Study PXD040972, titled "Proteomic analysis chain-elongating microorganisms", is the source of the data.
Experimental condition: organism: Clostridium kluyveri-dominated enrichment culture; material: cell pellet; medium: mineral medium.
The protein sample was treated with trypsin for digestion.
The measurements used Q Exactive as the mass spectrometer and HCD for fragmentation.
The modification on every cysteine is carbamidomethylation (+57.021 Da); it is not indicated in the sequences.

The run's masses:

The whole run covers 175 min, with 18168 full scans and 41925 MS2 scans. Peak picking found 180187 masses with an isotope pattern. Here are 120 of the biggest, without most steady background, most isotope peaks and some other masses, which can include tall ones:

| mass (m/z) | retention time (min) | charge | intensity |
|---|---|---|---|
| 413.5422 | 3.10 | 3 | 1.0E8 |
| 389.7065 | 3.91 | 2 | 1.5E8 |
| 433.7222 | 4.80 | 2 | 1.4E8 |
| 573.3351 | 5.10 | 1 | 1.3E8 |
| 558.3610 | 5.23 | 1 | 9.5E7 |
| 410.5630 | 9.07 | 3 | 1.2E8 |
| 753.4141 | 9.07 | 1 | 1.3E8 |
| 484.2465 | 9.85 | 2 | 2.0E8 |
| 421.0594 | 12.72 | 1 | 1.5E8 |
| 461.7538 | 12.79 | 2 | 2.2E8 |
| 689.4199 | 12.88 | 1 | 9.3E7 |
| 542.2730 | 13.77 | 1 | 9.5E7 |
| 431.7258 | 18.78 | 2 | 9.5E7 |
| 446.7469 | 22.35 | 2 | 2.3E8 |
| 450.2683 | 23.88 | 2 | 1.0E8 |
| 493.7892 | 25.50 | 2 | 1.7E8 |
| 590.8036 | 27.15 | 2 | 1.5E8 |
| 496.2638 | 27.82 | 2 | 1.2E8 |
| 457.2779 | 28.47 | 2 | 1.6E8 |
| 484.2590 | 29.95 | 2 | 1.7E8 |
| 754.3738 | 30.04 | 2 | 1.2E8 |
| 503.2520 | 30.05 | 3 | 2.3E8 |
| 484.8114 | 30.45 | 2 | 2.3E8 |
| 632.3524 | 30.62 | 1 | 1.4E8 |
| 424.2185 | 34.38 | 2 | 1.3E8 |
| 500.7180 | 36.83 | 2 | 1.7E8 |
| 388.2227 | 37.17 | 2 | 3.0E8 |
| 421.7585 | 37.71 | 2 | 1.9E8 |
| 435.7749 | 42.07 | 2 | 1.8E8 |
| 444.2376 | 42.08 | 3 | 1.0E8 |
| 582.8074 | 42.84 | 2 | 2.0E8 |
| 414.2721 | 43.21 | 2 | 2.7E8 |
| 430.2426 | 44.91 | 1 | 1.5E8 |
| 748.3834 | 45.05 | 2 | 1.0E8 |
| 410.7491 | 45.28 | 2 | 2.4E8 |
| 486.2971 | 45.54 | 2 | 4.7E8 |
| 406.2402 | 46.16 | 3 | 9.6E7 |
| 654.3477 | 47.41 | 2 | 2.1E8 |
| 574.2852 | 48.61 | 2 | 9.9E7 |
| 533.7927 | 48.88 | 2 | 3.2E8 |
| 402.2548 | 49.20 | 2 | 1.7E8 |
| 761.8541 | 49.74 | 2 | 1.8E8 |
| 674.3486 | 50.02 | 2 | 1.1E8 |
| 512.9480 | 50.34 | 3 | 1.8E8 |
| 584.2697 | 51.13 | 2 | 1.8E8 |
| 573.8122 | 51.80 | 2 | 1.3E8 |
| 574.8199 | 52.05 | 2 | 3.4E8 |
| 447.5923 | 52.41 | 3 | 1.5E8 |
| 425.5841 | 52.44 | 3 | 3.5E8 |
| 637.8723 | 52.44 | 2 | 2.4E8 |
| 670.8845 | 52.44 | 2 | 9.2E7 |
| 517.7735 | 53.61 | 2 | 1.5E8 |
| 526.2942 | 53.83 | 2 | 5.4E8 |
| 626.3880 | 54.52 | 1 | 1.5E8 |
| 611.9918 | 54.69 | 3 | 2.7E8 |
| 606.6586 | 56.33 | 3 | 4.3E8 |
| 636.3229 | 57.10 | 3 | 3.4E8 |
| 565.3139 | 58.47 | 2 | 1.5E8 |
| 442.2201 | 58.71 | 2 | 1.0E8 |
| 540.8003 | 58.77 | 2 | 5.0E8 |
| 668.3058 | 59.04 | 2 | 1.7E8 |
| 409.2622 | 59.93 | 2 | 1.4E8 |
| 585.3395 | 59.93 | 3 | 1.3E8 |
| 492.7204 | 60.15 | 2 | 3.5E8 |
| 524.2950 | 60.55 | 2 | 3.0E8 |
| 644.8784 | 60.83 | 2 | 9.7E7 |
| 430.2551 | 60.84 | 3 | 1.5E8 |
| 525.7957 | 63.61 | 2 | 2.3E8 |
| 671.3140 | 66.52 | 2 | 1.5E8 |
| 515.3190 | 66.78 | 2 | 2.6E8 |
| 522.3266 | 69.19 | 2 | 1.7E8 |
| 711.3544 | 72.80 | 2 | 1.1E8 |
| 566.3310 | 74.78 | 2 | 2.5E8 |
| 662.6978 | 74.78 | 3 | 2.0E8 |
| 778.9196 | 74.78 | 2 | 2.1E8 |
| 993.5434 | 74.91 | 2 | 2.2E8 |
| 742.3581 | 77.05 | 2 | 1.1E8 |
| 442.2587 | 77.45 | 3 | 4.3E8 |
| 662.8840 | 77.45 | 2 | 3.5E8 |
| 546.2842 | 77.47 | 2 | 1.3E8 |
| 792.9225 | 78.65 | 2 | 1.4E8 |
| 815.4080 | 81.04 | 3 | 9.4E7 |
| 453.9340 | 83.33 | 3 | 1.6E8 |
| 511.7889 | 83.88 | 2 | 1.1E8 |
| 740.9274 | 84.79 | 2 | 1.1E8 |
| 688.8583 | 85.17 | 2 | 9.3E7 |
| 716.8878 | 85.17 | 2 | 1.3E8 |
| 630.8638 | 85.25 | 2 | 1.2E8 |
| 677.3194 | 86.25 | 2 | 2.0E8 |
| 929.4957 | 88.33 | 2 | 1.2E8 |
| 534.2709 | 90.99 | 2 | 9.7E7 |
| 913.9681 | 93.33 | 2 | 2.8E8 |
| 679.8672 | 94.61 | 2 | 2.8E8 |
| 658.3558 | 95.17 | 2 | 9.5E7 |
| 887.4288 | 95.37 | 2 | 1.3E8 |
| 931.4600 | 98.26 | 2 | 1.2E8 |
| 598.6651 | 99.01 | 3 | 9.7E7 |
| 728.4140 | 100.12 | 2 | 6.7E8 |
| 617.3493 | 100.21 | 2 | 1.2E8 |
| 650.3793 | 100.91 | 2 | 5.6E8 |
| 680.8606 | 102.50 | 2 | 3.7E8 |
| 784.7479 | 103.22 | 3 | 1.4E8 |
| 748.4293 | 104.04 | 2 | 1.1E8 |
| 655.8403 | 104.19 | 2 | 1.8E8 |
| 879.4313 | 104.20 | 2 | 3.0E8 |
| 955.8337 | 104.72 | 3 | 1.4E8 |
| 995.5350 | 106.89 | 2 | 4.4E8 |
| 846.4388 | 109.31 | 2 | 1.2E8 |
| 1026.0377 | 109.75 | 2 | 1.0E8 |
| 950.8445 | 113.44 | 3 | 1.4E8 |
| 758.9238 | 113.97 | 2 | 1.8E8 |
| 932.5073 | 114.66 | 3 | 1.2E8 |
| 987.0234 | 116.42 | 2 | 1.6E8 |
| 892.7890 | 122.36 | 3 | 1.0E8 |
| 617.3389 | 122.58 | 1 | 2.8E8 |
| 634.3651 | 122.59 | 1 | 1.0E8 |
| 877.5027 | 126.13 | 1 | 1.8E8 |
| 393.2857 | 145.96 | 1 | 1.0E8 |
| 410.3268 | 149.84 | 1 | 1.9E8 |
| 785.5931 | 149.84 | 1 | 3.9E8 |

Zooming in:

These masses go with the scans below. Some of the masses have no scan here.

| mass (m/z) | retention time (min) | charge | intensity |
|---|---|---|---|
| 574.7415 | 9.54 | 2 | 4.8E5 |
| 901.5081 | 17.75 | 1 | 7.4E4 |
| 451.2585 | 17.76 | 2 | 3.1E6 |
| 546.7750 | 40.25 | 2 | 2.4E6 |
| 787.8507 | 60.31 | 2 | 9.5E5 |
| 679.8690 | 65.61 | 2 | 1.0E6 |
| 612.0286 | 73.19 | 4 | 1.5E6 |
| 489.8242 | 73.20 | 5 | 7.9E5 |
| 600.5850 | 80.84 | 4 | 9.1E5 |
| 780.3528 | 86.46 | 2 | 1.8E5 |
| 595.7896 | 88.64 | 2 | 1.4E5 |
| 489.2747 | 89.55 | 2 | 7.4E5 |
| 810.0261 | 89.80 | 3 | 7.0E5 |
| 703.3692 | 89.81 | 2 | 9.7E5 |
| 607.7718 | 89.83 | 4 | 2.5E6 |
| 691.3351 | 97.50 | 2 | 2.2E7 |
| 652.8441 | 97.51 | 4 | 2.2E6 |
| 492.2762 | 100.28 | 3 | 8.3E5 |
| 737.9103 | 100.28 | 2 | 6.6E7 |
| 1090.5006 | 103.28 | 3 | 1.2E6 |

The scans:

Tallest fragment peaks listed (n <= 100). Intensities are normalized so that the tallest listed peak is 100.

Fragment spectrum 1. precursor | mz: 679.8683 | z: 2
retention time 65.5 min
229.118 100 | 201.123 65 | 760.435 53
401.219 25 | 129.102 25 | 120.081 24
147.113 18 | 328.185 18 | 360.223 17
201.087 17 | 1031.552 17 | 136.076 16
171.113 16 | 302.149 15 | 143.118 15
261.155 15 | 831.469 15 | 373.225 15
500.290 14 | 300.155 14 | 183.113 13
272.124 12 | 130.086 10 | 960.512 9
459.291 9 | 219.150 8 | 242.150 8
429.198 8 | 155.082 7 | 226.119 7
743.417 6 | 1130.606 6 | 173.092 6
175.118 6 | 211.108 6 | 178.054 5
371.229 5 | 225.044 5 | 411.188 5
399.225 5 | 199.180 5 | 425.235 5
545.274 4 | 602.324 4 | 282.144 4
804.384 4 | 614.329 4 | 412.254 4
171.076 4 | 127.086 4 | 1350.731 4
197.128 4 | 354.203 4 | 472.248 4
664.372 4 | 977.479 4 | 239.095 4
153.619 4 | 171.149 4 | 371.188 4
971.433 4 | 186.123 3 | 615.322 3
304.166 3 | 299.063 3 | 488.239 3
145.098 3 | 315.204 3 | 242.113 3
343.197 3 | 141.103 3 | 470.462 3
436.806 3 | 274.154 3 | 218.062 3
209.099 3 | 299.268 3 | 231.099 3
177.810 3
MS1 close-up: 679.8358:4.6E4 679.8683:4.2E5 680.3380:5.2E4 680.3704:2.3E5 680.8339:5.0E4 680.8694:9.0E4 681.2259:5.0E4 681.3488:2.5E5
Best match: VEVAEAPGFVVNK
Conf.: 99%
Matched peaks: b2 (229.118), a2 (201.123), y7 (760.435), internal-PGFV (401.219), y1-H2O (129.102), imm F (120.081), y1 (147.113), b3 (328.185), y3 (360.223), internal-AE (201.087), y10 (1031.552), internal-VA (171.113), internal-PGF (302.149), internal-VA-CO (143.118), y2 (261.155), y8 (831.469), internal-EVA (300.155), internal-AEA (272.124), y1-NH3 (130.086), y9 (960.512), y4 (459.291), internal-EVAE (429.198), internal-PG (155.082), internal-APG (226.119), y11 (1130.606), internal-AE-CO (173.092), b2-H2O (211.108), a4 (371.229), b4 (399.225), internal-EVA-H2O (282.144), internal-PGFVVN (614.329), internal-PG-CO (127.086), y9-NH3 2+ (472.248), internal-GFV (304.166), y3-NH3 (343.197)

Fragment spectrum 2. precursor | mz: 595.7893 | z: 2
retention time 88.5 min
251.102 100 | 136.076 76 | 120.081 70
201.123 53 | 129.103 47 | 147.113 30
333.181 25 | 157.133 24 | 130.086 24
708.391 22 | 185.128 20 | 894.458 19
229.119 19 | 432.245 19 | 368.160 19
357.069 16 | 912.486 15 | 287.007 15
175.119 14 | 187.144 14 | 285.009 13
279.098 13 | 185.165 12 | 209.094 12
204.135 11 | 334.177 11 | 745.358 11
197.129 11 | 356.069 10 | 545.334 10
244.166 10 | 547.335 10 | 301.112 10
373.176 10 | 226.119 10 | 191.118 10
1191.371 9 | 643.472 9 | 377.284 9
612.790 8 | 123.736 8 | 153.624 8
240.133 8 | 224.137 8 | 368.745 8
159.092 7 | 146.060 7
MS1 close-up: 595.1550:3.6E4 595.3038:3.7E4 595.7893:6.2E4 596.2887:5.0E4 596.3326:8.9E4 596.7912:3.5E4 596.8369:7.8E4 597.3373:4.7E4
Best match: DYGFYIVGEK
Conf.: 95%
Matched peaks: a2 (251.102), imm Y (136.076), imm F (120.081), y1-H2O (129.103), y1 (147.113), y3 (333.181), y1-NH3 (130.086), y6 (708.391), y8-H2O (894.458), y4 (432.245), internal-YGF (368.160), y8 (912.486), b2 (279.098), y5 (545.334)

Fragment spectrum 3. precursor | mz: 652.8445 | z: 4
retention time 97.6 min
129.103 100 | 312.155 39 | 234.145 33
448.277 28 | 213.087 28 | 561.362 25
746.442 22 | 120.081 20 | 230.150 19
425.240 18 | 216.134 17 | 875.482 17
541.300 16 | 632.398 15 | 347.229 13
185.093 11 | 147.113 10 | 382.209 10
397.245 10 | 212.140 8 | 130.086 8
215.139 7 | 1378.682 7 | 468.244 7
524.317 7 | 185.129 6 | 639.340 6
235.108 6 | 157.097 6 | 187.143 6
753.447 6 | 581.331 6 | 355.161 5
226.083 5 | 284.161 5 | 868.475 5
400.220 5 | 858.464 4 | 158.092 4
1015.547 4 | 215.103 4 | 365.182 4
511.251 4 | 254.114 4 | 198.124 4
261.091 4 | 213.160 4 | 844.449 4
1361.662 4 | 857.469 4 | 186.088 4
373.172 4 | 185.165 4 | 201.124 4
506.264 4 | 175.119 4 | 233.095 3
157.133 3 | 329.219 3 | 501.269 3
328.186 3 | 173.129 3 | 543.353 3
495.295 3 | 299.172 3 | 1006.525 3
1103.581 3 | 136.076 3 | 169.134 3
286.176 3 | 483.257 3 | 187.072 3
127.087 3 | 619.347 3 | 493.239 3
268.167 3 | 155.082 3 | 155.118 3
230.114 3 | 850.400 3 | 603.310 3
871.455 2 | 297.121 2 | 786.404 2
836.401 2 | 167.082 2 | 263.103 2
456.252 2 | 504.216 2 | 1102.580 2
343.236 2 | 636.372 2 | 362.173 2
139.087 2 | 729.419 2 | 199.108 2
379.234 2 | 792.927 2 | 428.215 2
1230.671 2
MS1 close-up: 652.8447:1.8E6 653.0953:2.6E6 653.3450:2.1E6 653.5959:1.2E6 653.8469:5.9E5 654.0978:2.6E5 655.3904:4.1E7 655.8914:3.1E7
Best match: TKPDVIVDFSKPSSTMENALTISK
Conf.: 99%
Matched peaks: y1-H2O (129.103), internal-PDV (312.155), y2 (234.145), y4 (448.277), internal-PD (213.087), y5 (561.362), y7 (746.442), imm F (120.081), b2 (230.150), internal-PDVI (425.240), y2-H2O (216.134), y8 (875.482), b5 (541.300), y6 (632.398), y3 (347.229), internal-PS (185.093), y1 (147.113), b2-H2O (212.140), y1-NH3 (130.086), internal-LT (215.139), y13 (1378.682), internal-AL (185.129), internal-PDVIVD (639.340), internal-FS (235.108), internal-PS-CO (157.097), internal-LT-CO (187.143), b7 (753.447), b8 (868.475), internal-SKPS (400.220), y8-NH3 (858.464), internal-NA-CO (158.092), b9 (1015.547), internal-DV (215.103), internal-ME (261.091), internal-VI (213.160), y13-NH3 (1361.662), y8-H2O (857.469), internal-NA (186.088), internal-PSST (373.172), internal-VI-CO (185.165), internal-IS (201.124), internal-TM (233.095), internal-AL-CO (157.133), y3-H2O (329.219), b14 3+ (501.269), internal-DVI (328.186), internal-IS-CO (173.129), y5-H2O (543.353), internal-NAL (299.172), y9 (1006.525), internal-ALT (286.176), internal-ALT-H2O (268.167), internal-PS-H2O (167.082), internal-DF (263.103), internal-PSSTM (504.216), b10 (1102.580), b6-H2O (636.372), internal-VDF (362.173), y7-NH3 (729.419), internal-ENAL (428.215), b11 (1230.671)

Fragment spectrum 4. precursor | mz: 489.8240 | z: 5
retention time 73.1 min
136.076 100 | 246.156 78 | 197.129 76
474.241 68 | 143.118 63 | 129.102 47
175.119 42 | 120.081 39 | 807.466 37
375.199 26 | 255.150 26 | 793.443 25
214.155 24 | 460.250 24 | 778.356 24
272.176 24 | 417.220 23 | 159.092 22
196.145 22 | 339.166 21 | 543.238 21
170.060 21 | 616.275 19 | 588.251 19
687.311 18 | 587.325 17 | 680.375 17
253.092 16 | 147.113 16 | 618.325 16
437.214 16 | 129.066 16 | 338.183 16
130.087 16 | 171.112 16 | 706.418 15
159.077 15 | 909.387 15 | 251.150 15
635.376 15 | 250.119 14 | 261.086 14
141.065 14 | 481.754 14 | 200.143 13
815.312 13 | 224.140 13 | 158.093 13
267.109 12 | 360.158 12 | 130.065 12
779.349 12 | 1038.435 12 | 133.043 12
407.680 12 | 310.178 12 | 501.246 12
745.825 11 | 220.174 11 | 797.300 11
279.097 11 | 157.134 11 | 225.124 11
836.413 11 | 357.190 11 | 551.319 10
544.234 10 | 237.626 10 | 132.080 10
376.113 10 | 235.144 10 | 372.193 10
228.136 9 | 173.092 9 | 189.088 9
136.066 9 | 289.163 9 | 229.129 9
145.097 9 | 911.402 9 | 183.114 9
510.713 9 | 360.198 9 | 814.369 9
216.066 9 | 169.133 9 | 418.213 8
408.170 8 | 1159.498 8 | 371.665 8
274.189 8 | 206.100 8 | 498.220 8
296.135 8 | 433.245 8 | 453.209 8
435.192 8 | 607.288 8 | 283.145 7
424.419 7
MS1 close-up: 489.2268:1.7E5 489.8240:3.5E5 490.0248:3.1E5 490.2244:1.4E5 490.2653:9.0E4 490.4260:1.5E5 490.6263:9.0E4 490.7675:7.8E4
Best match: QLNYDAIHDTVHEMCKDEAR
Conf.: 99%
Matched peaks: imm Y (136.076), y2 (246.156), y1 (175.119), y3 (375.199), a2 (214.155), y6 (778.356), b3-NH3 (339.166), y13 3+ (543.238), b5-H2O (616.275), y9 2+ (588.251), b6-H2O (687.311), y5 (618.325), internal-DAIH (437.214), b3-H2O (338.183), y7 (909.387), b2-H2O (224.140), y1-NH3 (158.093), y8 (1038.435), imm C(cam) (133.043), b4-H2O (501.246), y12 2+ (745.825), b2-NH3 (225.124), y3-H2O (357.190), y2-NH3 (229.129), y8-H2O 2+ (510.713), internal-HDTV (453.209)

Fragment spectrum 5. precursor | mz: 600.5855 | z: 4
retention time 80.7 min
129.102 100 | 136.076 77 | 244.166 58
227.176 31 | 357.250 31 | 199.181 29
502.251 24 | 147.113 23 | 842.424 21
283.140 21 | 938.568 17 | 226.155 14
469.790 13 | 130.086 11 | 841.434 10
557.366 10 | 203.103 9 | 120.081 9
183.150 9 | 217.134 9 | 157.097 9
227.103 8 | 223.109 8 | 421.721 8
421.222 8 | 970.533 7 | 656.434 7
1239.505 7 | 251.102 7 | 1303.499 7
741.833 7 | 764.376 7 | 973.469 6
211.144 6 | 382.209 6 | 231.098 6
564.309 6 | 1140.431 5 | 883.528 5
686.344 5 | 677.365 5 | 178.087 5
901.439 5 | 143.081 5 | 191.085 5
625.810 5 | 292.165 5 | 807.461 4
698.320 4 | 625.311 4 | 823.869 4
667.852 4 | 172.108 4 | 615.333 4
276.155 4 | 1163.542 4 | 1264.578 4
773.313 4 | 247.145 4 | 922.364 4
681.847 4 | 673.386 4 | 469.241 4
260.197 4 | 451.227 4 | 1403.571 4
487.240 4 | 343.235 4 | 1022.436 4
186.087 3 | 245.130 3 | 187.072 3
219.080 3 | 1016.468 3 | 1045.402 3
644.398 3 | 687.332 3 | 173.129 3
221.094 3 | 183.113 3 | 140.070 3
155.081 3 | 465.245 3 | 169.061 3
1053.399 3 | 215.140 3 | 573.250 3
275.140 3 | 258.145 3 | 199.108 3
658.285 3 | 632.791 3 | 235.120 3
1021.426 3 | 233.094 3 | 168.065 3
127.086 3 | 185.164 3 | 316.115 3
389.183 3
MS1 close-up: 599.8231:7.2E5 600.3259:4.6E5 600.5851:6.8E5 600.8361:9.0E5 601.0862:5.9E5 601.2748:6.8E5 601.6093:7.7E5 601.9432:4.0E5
Best match: YKGQSIKEGEELVPGQVSIPLK
Conf.: 90%
Matched peaks: y1-H2O (129.102), imm Y (136.076), y3 (357.250), y1 (147.113), internal-PGQ (283.140), y9 (938.568), y9 2+ (469.790), y1-NH3 (130.086), y5 (557.366), y6 (656.434), internal-VPGQ (382.209), b6 (677.365), b11 2+ iso1 (625.810), b2 (292.165), b11 2+ (625.311), b12 2+ (681.847), internal-PGQVS (469.241), y2 (260.197), b2-NH3 (275.140), internal-EGE (316.115)
Looks chimeric with: GVYSMTFDHYEEVPK, charge 3, m/z 601.27; its peaks: b2 (157.097), y2 (244.166), y3 (343.235), y7 (901.439), y8 (1016.468), y9 (1163.542), y10 (1264.578)

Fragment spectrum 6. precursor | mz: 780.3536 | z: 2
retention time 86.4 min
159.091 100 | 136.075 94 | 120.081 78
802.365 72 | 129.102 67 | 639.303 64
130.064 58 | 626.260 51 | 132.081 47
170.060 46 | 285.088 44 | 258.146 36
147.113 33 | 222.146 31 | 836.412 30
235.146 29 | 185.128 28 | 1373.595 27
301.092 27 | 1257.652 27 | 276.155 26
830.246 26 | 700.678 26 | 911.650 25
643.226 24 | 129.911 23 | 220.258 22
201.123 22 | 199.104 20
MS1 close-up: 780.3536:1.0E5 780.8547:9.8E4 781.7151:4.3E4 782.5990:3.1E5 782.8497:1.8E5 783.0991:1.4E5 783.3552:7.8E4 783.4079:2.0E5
Best match: WDQTNIYTFDEK
Conf.: 90%
Matched peaks: imm W (159.091), imm Y (136.075), imm F (120.081), y6 (802.365), y1-H2O (129.102), y5 (639.303), y2-H2O (258.146), y1 (147.113), y2 (276.155)

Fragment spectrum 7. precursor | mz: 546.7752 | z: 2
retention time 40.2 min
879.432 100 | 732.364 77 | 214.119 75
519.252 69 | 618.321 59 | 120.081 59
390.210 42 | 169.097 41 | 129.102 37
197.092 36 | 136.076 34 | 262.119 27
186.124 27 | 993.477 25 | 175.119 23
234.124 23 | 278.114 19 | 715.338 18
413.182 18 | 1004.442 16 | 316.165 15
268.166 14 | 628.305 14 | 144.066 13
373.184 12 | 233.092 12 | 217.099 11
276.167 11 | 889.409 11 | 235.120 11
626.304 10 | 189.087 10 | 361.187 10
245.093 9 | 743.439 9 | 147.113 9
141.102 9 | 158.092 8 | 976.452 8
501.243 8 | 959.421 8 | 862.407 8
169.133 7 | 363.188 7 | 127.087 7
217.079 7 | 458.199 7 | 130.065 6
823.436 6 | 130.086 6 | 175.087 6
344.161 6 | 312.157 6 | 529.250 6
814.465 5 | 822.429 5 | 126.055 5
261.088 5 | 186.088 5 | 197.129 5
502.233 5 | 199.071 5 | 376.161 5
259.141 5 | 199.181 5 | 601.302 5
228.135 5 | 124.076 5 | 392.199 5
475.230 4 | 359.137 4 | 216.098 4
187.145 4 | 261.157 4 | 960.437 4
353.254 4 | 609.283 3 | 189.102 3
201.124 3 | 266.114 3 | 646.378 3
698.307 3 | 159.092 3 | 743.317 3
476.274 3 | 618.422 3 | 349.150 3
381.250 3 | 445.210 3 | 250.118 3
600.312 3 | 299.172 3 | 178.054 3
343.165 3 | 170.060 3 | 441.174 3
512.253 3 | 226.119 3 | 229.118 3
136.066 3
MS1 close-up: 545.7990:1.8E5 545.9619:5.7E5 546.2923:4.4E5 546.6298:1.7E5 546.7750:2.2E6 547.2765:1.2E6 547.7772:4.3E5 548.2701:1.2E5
Best match: VNFNVENTR
Conf.: 99%
Matched peaks: y7 (879.432), y6 (732.364), b2 (214.119), y4 (519.252), y5 (618.321), imm F (120.081), y3 (390.210), b2-NH3 (197.092), internal-NF (262.119), a2 (186.124), y8 (993.477), y1 (175.119), internal-NF-CO (234.124), y6-NH3 (715.338), y3-NH3 (373.184), y2 (276.167), b3 (361.187), y1-NH3 (158.092), y8-NH3 (976.452), y4-H2O (501.243), y7-NH3 (862.407), b4-NH3 (458.199), b3-NH3 (344.161), internal-NFN (376.161), y2-NH3 (259.141), b4 (475.230), internal-NT (216.098), internal-VE-CO (201.124), y5-H2O (600.312), internal-VE (229.118)

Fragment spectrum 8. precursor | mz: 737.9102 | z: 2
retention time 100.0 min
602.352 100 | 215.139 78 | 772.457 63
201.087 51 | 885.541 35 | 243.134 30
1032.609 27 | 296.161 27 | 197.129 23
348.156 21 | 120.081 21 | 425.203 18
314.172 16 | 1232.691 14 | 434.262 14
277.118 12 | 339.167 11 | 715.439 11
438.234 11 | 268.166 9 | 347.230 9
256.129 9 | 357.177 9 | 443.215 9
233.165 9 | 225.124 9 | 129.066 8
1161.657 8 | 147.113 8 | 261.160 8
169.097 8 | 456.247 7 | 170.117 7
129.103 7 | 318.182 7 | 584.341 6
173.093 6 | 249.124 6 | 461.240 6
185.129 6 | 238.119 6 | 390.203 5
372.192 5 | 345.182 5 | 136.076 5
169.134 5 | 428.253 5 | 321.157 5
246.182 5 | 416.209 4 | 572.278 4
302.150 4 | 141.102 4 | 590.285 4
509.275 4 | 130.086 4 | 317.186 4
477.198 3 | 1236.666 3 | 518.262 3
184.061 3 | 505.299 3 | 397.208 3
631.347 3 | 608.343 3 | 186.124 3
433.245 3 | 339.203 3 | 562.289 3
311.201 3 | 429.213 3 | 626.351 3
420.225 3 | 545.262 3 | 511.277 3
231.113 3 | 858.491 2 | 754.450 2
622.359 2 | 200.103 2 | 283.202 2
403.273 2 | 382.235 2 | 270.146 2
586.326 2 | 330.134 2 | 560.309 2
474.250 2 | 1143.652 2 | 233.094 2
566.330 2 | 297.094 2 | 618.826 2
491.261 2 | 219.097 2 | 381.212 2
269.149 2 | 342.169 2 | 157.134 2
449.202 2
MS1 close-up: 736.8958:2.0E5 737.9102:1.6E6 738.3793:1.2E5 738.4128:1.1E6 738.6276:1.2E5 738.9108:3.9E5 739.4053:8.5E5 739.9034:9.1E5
Best match: EIAEFLGLPASTVK
Conf.: 99%
Matched peaks: y6 (602.352), a2 (215.139), y8 (772.457), internal-AE (201.087), y9 (885.541), b2 (243.134), y10 (1032.609), b3-H2O (296.161), internal-AEF (348.156), imm F (120.081), b4-H2O (425.203), b3 (314.172), y12 (1232.691), y4 (434.262), internal-EF (277.118), y7 (715.439), internal-GLP (268.166), y3 (347.230), internal-PAS (256.129), internal-PAST (357.177), b4 (443.215), internal-FL-CO (233.165), b2-H2O (225.124), y11 (1161.657), y1 (147.113), internal-FL (261.160), internal-PA (169.097), internal-PASTV (456.247), y1-H2O (129.103), internal-FLG (318.182), y6-H2O (584.341), internal-AE-CO (173.093), internal-EF-CO (249.124), internal-IAEF (461.240), internal-IA (185.129), internal-PAS-H2O (238.119), internal-EFL (390.203), internal-EFL-H2O (372.192), y2 (246.182), b5-H2O (572.278), internal-PA-CO (141.102), b5 (590.285), y1-NH3 (130.086), y5 (505.299), internal-GLPA (339.203), a5 (562.289), y8-H2O (754.450), y11-H2O (1143.652), internal-IA-CO (157.134)

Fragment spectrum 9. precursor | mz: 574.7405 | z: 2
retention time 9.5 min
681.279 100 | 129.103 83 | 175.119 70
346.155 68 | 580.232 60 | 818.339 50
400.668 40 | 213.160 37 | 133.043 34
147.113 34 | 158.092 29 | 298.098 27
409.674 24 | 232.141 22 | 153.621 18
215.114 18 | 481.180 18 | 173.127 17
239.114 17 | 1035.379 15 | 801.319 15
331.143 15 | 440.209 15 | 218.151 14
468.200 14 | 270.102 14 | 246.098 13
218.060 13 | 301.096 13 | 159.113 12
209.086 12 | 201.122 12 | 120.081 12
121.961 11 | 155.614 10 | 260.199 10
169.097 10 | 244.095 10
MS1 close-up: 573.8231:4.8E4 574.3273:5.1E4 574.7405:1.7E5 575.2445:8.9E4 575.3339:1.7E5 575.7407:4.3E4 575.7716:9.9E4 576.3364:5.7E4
Best match: IGCHTGCMGR
Conf.: 99%
Matched peaks: y6 (681.279), y1 (175.119), y3-NH3 (346.155), y5 (580.232), y7 (818.339), y7-H2O 2+ (400.668), imm C(cam) (133.043), y1-NH3 (158.092), internal-CH (298.098), y7 2+ (409.674), y2 (232.141), y2-NH3 (215.114), y8-NH3 2+ (481.180), internal-HT (239.114), y9 (1035.379), y7-NH3 (801.319), b3 (331.143), a4 (440.209), b4 (468.200), internal-CH-CO (270.102), internal-GC (218.060)

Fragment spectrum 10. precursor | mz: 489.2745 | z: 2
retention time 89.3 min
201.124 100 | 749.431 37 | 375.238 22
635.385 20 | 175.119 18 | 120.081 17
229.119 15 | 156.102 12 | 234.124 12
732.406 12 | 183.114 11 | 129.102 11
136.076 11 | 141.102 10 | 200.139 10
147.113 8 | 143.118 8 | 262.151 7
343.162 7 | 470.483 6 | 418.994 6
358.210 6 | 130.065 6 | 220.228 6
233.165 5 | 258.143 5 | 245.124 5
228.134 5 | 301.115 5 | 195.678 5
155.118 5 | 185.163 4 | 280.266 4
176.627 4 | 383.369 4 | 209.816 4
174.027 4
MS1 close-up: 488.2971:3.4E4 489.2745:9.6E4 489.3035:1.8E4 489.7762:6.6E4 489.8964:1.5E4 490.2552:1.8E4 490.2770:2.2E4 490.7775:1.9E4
Best match: DINFLLSR
Conf.: 98%
Matched peaks: a2 (201.124), y6 (749.431), y3 (375.238), y5 (635.385), y1 (175.119), imm F (120.081), b2 (229.119), y6-NH3 (732.406), internal-IN-CO (200.139), y2 (262.151), b3 (343.162), y3-NH3 (358.210), y2-NH3 (245.124), internal-IN (228.134)

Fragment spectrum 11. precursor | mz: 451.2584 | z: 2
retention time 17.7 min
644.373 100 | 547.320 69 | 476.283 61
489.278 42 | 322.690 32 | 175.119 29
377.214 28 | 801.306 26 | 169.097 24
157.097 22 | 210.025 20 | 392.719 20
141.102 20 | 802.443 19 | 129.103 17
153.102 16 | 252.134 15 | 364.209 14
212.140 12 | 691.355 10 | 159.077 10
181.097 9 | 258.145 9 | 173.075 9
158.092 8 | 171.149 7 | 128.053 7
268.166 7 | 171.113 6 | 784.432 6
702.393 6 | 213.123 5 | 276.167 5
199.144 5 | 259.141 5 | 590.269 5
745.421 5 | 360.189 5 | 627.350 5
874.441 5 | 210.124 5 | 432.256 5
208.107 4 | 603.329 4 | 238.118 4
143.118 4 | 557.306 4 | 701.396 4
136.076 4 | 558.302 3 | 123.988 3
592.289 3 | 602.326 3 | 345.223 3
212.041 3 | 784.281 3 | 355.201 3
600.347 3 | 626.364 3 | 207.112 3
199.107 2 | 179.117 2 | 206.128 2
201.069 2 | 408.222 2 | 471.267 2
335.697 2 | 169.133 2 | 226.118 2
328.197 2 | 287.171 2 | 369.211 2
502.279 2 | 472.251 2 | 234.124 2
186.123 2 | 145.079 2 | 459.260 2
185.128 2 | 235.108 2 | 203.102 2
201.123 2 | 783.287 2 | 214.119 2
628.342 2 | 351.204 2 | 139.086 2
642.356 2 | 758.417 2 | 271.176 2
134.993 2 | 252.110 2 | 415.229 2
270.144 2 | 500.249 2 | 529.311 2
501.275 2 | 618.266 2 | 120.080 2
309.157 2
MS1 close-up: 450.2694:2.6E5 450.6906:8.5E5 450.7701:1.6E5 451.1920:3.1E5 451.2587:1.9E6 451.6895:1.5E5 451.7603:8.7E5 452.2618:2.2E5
Best match: VGTPAVTTR
Conf.: 99%
Matched peaks: y6 (644.373), y5 (547.320), y4 (476.283), y6 2+ (322.690), y1 (175.119), y3 (377.214), internal-PA (169.097), b2 (157.097), y8-H2O 2+ (392.719), internal-PA-CO (141.102), y8 (802.443), a2 (129.103), internal-TPA-H2O (252.134), y7-H2O 2+ (364.209), internal-GT (159.077), internal-TP-H2O (181.097), b3 (258.145), y1-NH3 (158.092), internal-PAV (268.166), internal-AV (171.113), y8-H2O (784.432), y2 (276.167), y2-NH3 (259.141), y7 (745.421), y3-NH3 (360.189), y6-NH3 (627.350), internal-AV-CO (143.118), b4 (355.201), y6-H2O (626.364), internal-TP (199.107), b5-H2O (408.222), internal-TPAV (369.211), y4-NH3 (459.260), internal-TT (203.102), internal-VT (201.123), b2-H2O (139.086), internal-TPA (270.144), y5-H2O (529.311)

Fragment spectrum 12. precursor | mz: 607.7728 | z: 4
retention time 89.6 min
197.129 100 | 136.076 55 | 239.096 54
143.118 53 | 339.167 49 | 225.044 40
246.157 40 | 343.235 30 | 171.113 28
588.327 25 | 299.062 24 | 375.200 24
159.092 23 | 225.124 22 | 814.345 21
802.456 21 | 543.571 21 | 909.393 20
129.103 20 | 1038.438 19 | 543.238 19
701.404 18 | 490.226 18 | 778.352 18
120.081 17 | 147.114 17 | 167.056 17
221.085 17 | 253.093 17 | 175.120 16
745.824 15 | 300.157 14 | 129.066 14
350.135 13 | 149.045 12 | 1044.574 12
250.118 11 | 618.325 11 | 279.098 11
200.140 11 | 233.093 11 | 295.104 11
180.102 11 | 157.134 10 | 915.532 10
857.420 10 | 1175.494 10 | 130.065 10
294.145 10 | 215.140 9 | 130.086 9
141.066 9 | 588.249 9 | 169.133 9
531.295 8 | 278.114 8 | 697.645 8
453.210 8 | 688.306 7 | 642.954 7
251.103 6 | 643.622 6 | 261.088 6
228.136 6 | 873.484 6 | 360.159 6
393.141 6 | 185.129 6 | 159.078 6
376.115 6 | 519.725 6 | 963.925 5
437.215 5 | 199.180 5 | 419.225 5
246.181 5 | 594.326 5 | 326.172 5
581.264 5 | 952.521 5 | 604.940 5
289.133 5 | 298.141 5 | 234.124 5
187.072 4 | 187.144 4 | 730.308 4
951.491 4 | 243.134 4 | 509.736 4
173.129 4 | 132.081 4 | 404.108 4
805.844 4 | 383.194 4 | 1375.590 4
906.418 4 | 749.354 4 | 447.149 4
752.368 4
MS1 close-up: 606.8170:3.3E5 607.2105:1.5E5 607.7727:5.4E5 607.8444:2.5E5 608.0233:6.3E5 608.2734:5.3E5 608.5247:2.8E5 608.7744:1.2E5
Against scan 4, the neutral mass is about 17.02 Da lighter. Recurring here: scan 4's y3, y5, y6, y7, y8, y9 2+, y12 2+ and y13 3+.
Best match: [Gln->pyro-Glu]-QLNYDAIHDTVHEMCKDEAR
Conf.: 99%
Matched peaks: a2 (197.129), imm Y (136.076), b3 (339.167), y2 (246.157), y3 (375.200), b2 (225.124), y13 3+ iso1 (543.571), y7 (909.393), y8 (1038.438), y13 3+ (543.238), y4 (490.226), y6 (778.352), y1 (175.120), y12 2+ (745.824), internal-DAI (300.157), internal-YDA (350.135), y5 (618.325), y9 (1175.494), y9 2+ (588.249), internal-HDTV (453.210), y16 3+ (642.954), internal-NYD (393.141), y8 2+ (519.725), y16 2+ (963.925), internal-DAIH (437.215), y13-NH3 2+ (805.844), y15 2+ (906.418)

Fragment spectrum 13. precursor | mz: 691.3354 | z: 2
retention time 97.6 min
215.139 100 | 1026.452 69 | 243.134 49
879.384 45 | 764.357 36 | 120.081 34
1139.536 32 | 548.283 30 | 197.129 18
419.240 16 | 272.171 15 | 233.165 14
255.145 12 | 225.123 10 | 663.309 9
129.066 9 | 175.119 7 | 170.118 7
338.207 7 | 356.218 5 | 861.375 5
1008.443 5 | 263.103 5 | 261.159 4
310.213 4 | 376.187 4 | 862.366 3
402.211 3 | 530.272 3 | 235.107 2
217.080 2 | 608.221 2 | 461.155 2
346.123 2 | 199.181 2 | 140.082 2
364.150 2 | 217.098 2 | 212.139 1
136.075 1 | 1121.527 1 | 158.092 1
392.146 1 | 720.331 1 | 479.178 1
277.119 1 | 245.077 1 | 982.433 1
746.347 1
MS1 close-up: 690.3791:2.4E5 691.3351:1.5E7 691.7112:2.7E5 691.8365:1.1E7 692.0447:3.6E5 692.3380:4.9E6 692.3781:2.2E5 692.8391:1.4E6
Best match: EIIFDTDEFPR
Conf.: 99%
Matched peaks: a2 (215.139), y8 (1026.452), b2 (243.134), y7 (879.384), y6 (764.357), imm F (120.081), y9 (1139.536), y4 (548.283), y3 (419.240), y2 (272.171), internal-IF-CO (233.165), y2-NH3 (255.145), b2-H2O (225.123), y5 (663.309), y1 (175.119), b3-H2O (338.207), b3 (356.218), y7-H2O (861.375), y8-H2O (1008.443), internal-FD (263.103), internal-IF (261.159), internal-IFD (376.187), y3-NH3 (402.211), y4-H2O (530.272), internal-FD-CO (235.107), internal-DT (217.080), internal-DTDE (461.155), internal-TDE (346.123), internal-FDT (364.150), y9-H2O (1121.527), y1-NH3 (158.092), internal-DEF (392.146), internal-FDTD (479.178), internal-EF (277.119), internal-DE (245.077), y6-H2O (746.347)

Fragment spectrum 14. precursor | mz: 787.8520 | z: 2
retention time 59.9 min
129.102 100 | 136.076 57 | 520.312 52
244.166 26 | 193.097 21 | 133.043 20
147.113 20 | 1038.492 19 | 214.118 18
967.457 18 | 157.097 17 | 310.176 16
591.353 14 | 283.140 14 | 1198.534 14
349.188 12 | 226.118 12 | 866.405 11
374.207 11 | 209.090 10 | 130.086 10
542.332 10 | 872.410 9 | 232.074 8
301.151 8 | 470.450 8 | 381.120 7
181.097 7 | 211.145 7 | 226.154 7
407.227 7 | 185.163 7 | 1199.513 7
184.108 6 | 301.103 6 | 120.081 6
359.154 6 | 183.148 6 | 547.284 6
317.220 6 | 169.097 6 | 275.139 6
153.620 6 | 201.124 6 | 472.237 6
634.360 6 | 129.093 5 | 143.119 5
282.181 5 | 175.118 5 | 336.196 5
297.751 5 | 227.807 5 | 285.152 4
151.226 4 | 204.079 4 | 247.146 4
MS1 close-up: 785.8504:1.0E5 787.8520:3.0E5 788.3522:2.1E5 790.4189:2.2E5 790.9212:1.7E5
Best match: GVGYCATCDAPLYK
Conf.: 99%
Matched peaks: a2 (129.102), imm Y (136.076), y4 (520.312), imm C(cam) (133.043), y1 (147.113), y9 (1038.492), b3 (214.118), y8 (967.457), b2 (157.097), y2 (310.176), y5 (591.353), y10 (1198.534), y7 (866.405), internal-PLY (374.207), y1-NH3 (130.086), internal-CA (232.074), internal-GYC (381.120), internal-PL (211.145), internal-PL-CO (183.148), internal-AP (169.097), internal-APL (282.181), internal-CA-CO (204.079)

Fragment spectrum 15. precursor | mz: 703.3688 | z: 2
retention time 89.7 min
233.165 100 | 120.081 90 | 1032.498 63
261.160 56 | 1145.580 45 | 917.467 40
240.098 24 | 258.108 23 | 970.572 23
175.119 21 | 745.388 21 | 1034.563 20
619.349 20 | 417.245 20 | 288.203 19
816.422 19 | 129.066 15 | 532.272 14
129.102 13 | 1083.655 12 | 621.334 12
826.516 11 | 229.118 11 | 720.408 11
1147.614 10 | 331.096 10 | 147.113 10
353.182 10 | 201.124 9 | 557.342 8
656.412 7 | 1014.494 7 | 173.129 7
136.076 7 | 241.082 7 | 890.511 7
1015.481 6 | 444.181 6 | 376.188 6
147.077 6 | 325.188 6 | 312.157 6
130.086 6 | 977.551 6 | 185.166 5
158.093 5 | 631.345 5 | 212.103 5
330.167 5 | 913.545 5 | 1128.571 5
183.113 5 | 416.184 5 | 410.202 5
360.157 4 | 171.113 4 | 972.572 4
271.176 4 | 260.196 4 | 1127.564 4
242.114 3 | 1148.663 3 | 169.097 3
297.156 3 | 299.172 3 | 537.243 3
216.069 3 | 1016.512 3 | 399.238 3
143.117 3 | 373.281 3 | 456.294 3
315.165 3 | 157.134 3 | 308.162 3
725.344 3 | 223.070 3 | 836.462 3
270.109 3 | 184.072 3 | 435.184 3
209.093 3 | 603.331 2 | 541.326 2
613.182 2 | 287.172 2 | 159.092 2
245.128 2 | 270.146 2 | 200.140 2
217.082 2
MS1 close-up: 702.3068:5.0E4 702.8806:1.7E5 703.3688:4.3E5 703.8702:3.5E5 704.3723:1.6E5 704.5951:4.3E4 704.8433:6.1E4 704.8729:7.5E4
Best match: LFIDTANVDEIR
Conf.: 99%
Matched peaks: a2 (233.165), imm F (120.081), y9 (1032.498), b2 (261.160), y10 (1145.580), y8 (917.467), y1 (175.119), y6 (745.388), y3 (417.245), y2 (288.203), y7 (816.422), y4 (532.272), internal-ID (229.118), internal-ID-CO (201.124), y9-H2O (1014.494), internal-FID (376.188), internal-IDT-H2O (312.157), y1-NH3 (158.093), y5 (631.345), internal-IDT (330.167), y2-NH3 (271.176), y10-H2O (1127.564), y3-H2O (399.238), internal-DT (217.082)

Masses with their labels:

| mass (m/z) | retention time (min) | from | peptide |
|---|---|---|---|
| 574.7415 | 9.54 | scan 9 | IGCHTGCMGR |
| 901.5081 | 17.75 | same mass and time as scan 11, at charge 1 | VGTPAVTTR |
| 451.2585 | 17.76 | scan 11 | VGTPAVTTR |
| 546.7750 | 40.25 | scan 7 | VNFNVENTR |
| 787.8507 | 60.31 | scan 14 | GVGYCATCDAPLYK |
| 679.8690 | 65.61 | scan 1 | VEVAEAPGFVVNK |
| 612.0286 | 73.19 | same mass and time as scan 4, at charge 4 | QLNYDAIHDTVHEMCKDEAR |
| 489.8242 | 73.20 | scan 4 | QLNYDAIHDTVHEMCKDEAR |
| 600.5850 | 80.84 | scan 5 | YKGQSIKEGEELVPGQVSIPLK |
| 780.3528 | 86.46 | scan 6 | WDQTNIYTFDEK |
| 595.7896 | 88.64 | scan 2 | DYGFYIVGEK |
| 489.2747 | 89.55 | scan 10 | DINFLLSR |
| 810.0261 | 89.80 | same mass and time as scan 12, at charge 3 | [Gln->pyro-Glu]-QLNYDAIHDTVHEMCKDEAR |
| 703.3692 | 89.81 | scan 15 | LFIDTANVDEIR |
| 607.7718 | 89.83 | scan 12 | [Gln->pyro-Glu]-QLNYDAIHDTVHEMCKDEAR |
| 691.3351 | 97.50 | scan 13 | EIIFDTDEFPR |
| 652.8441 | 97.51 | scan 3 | TKPDVIVDFSKPSSTMENALTISK |
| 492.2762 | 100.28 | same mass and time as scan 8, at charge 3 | EIAEFLGLPASTVK |
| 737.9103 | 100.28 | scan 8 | EIAEFLGLPASTVK |
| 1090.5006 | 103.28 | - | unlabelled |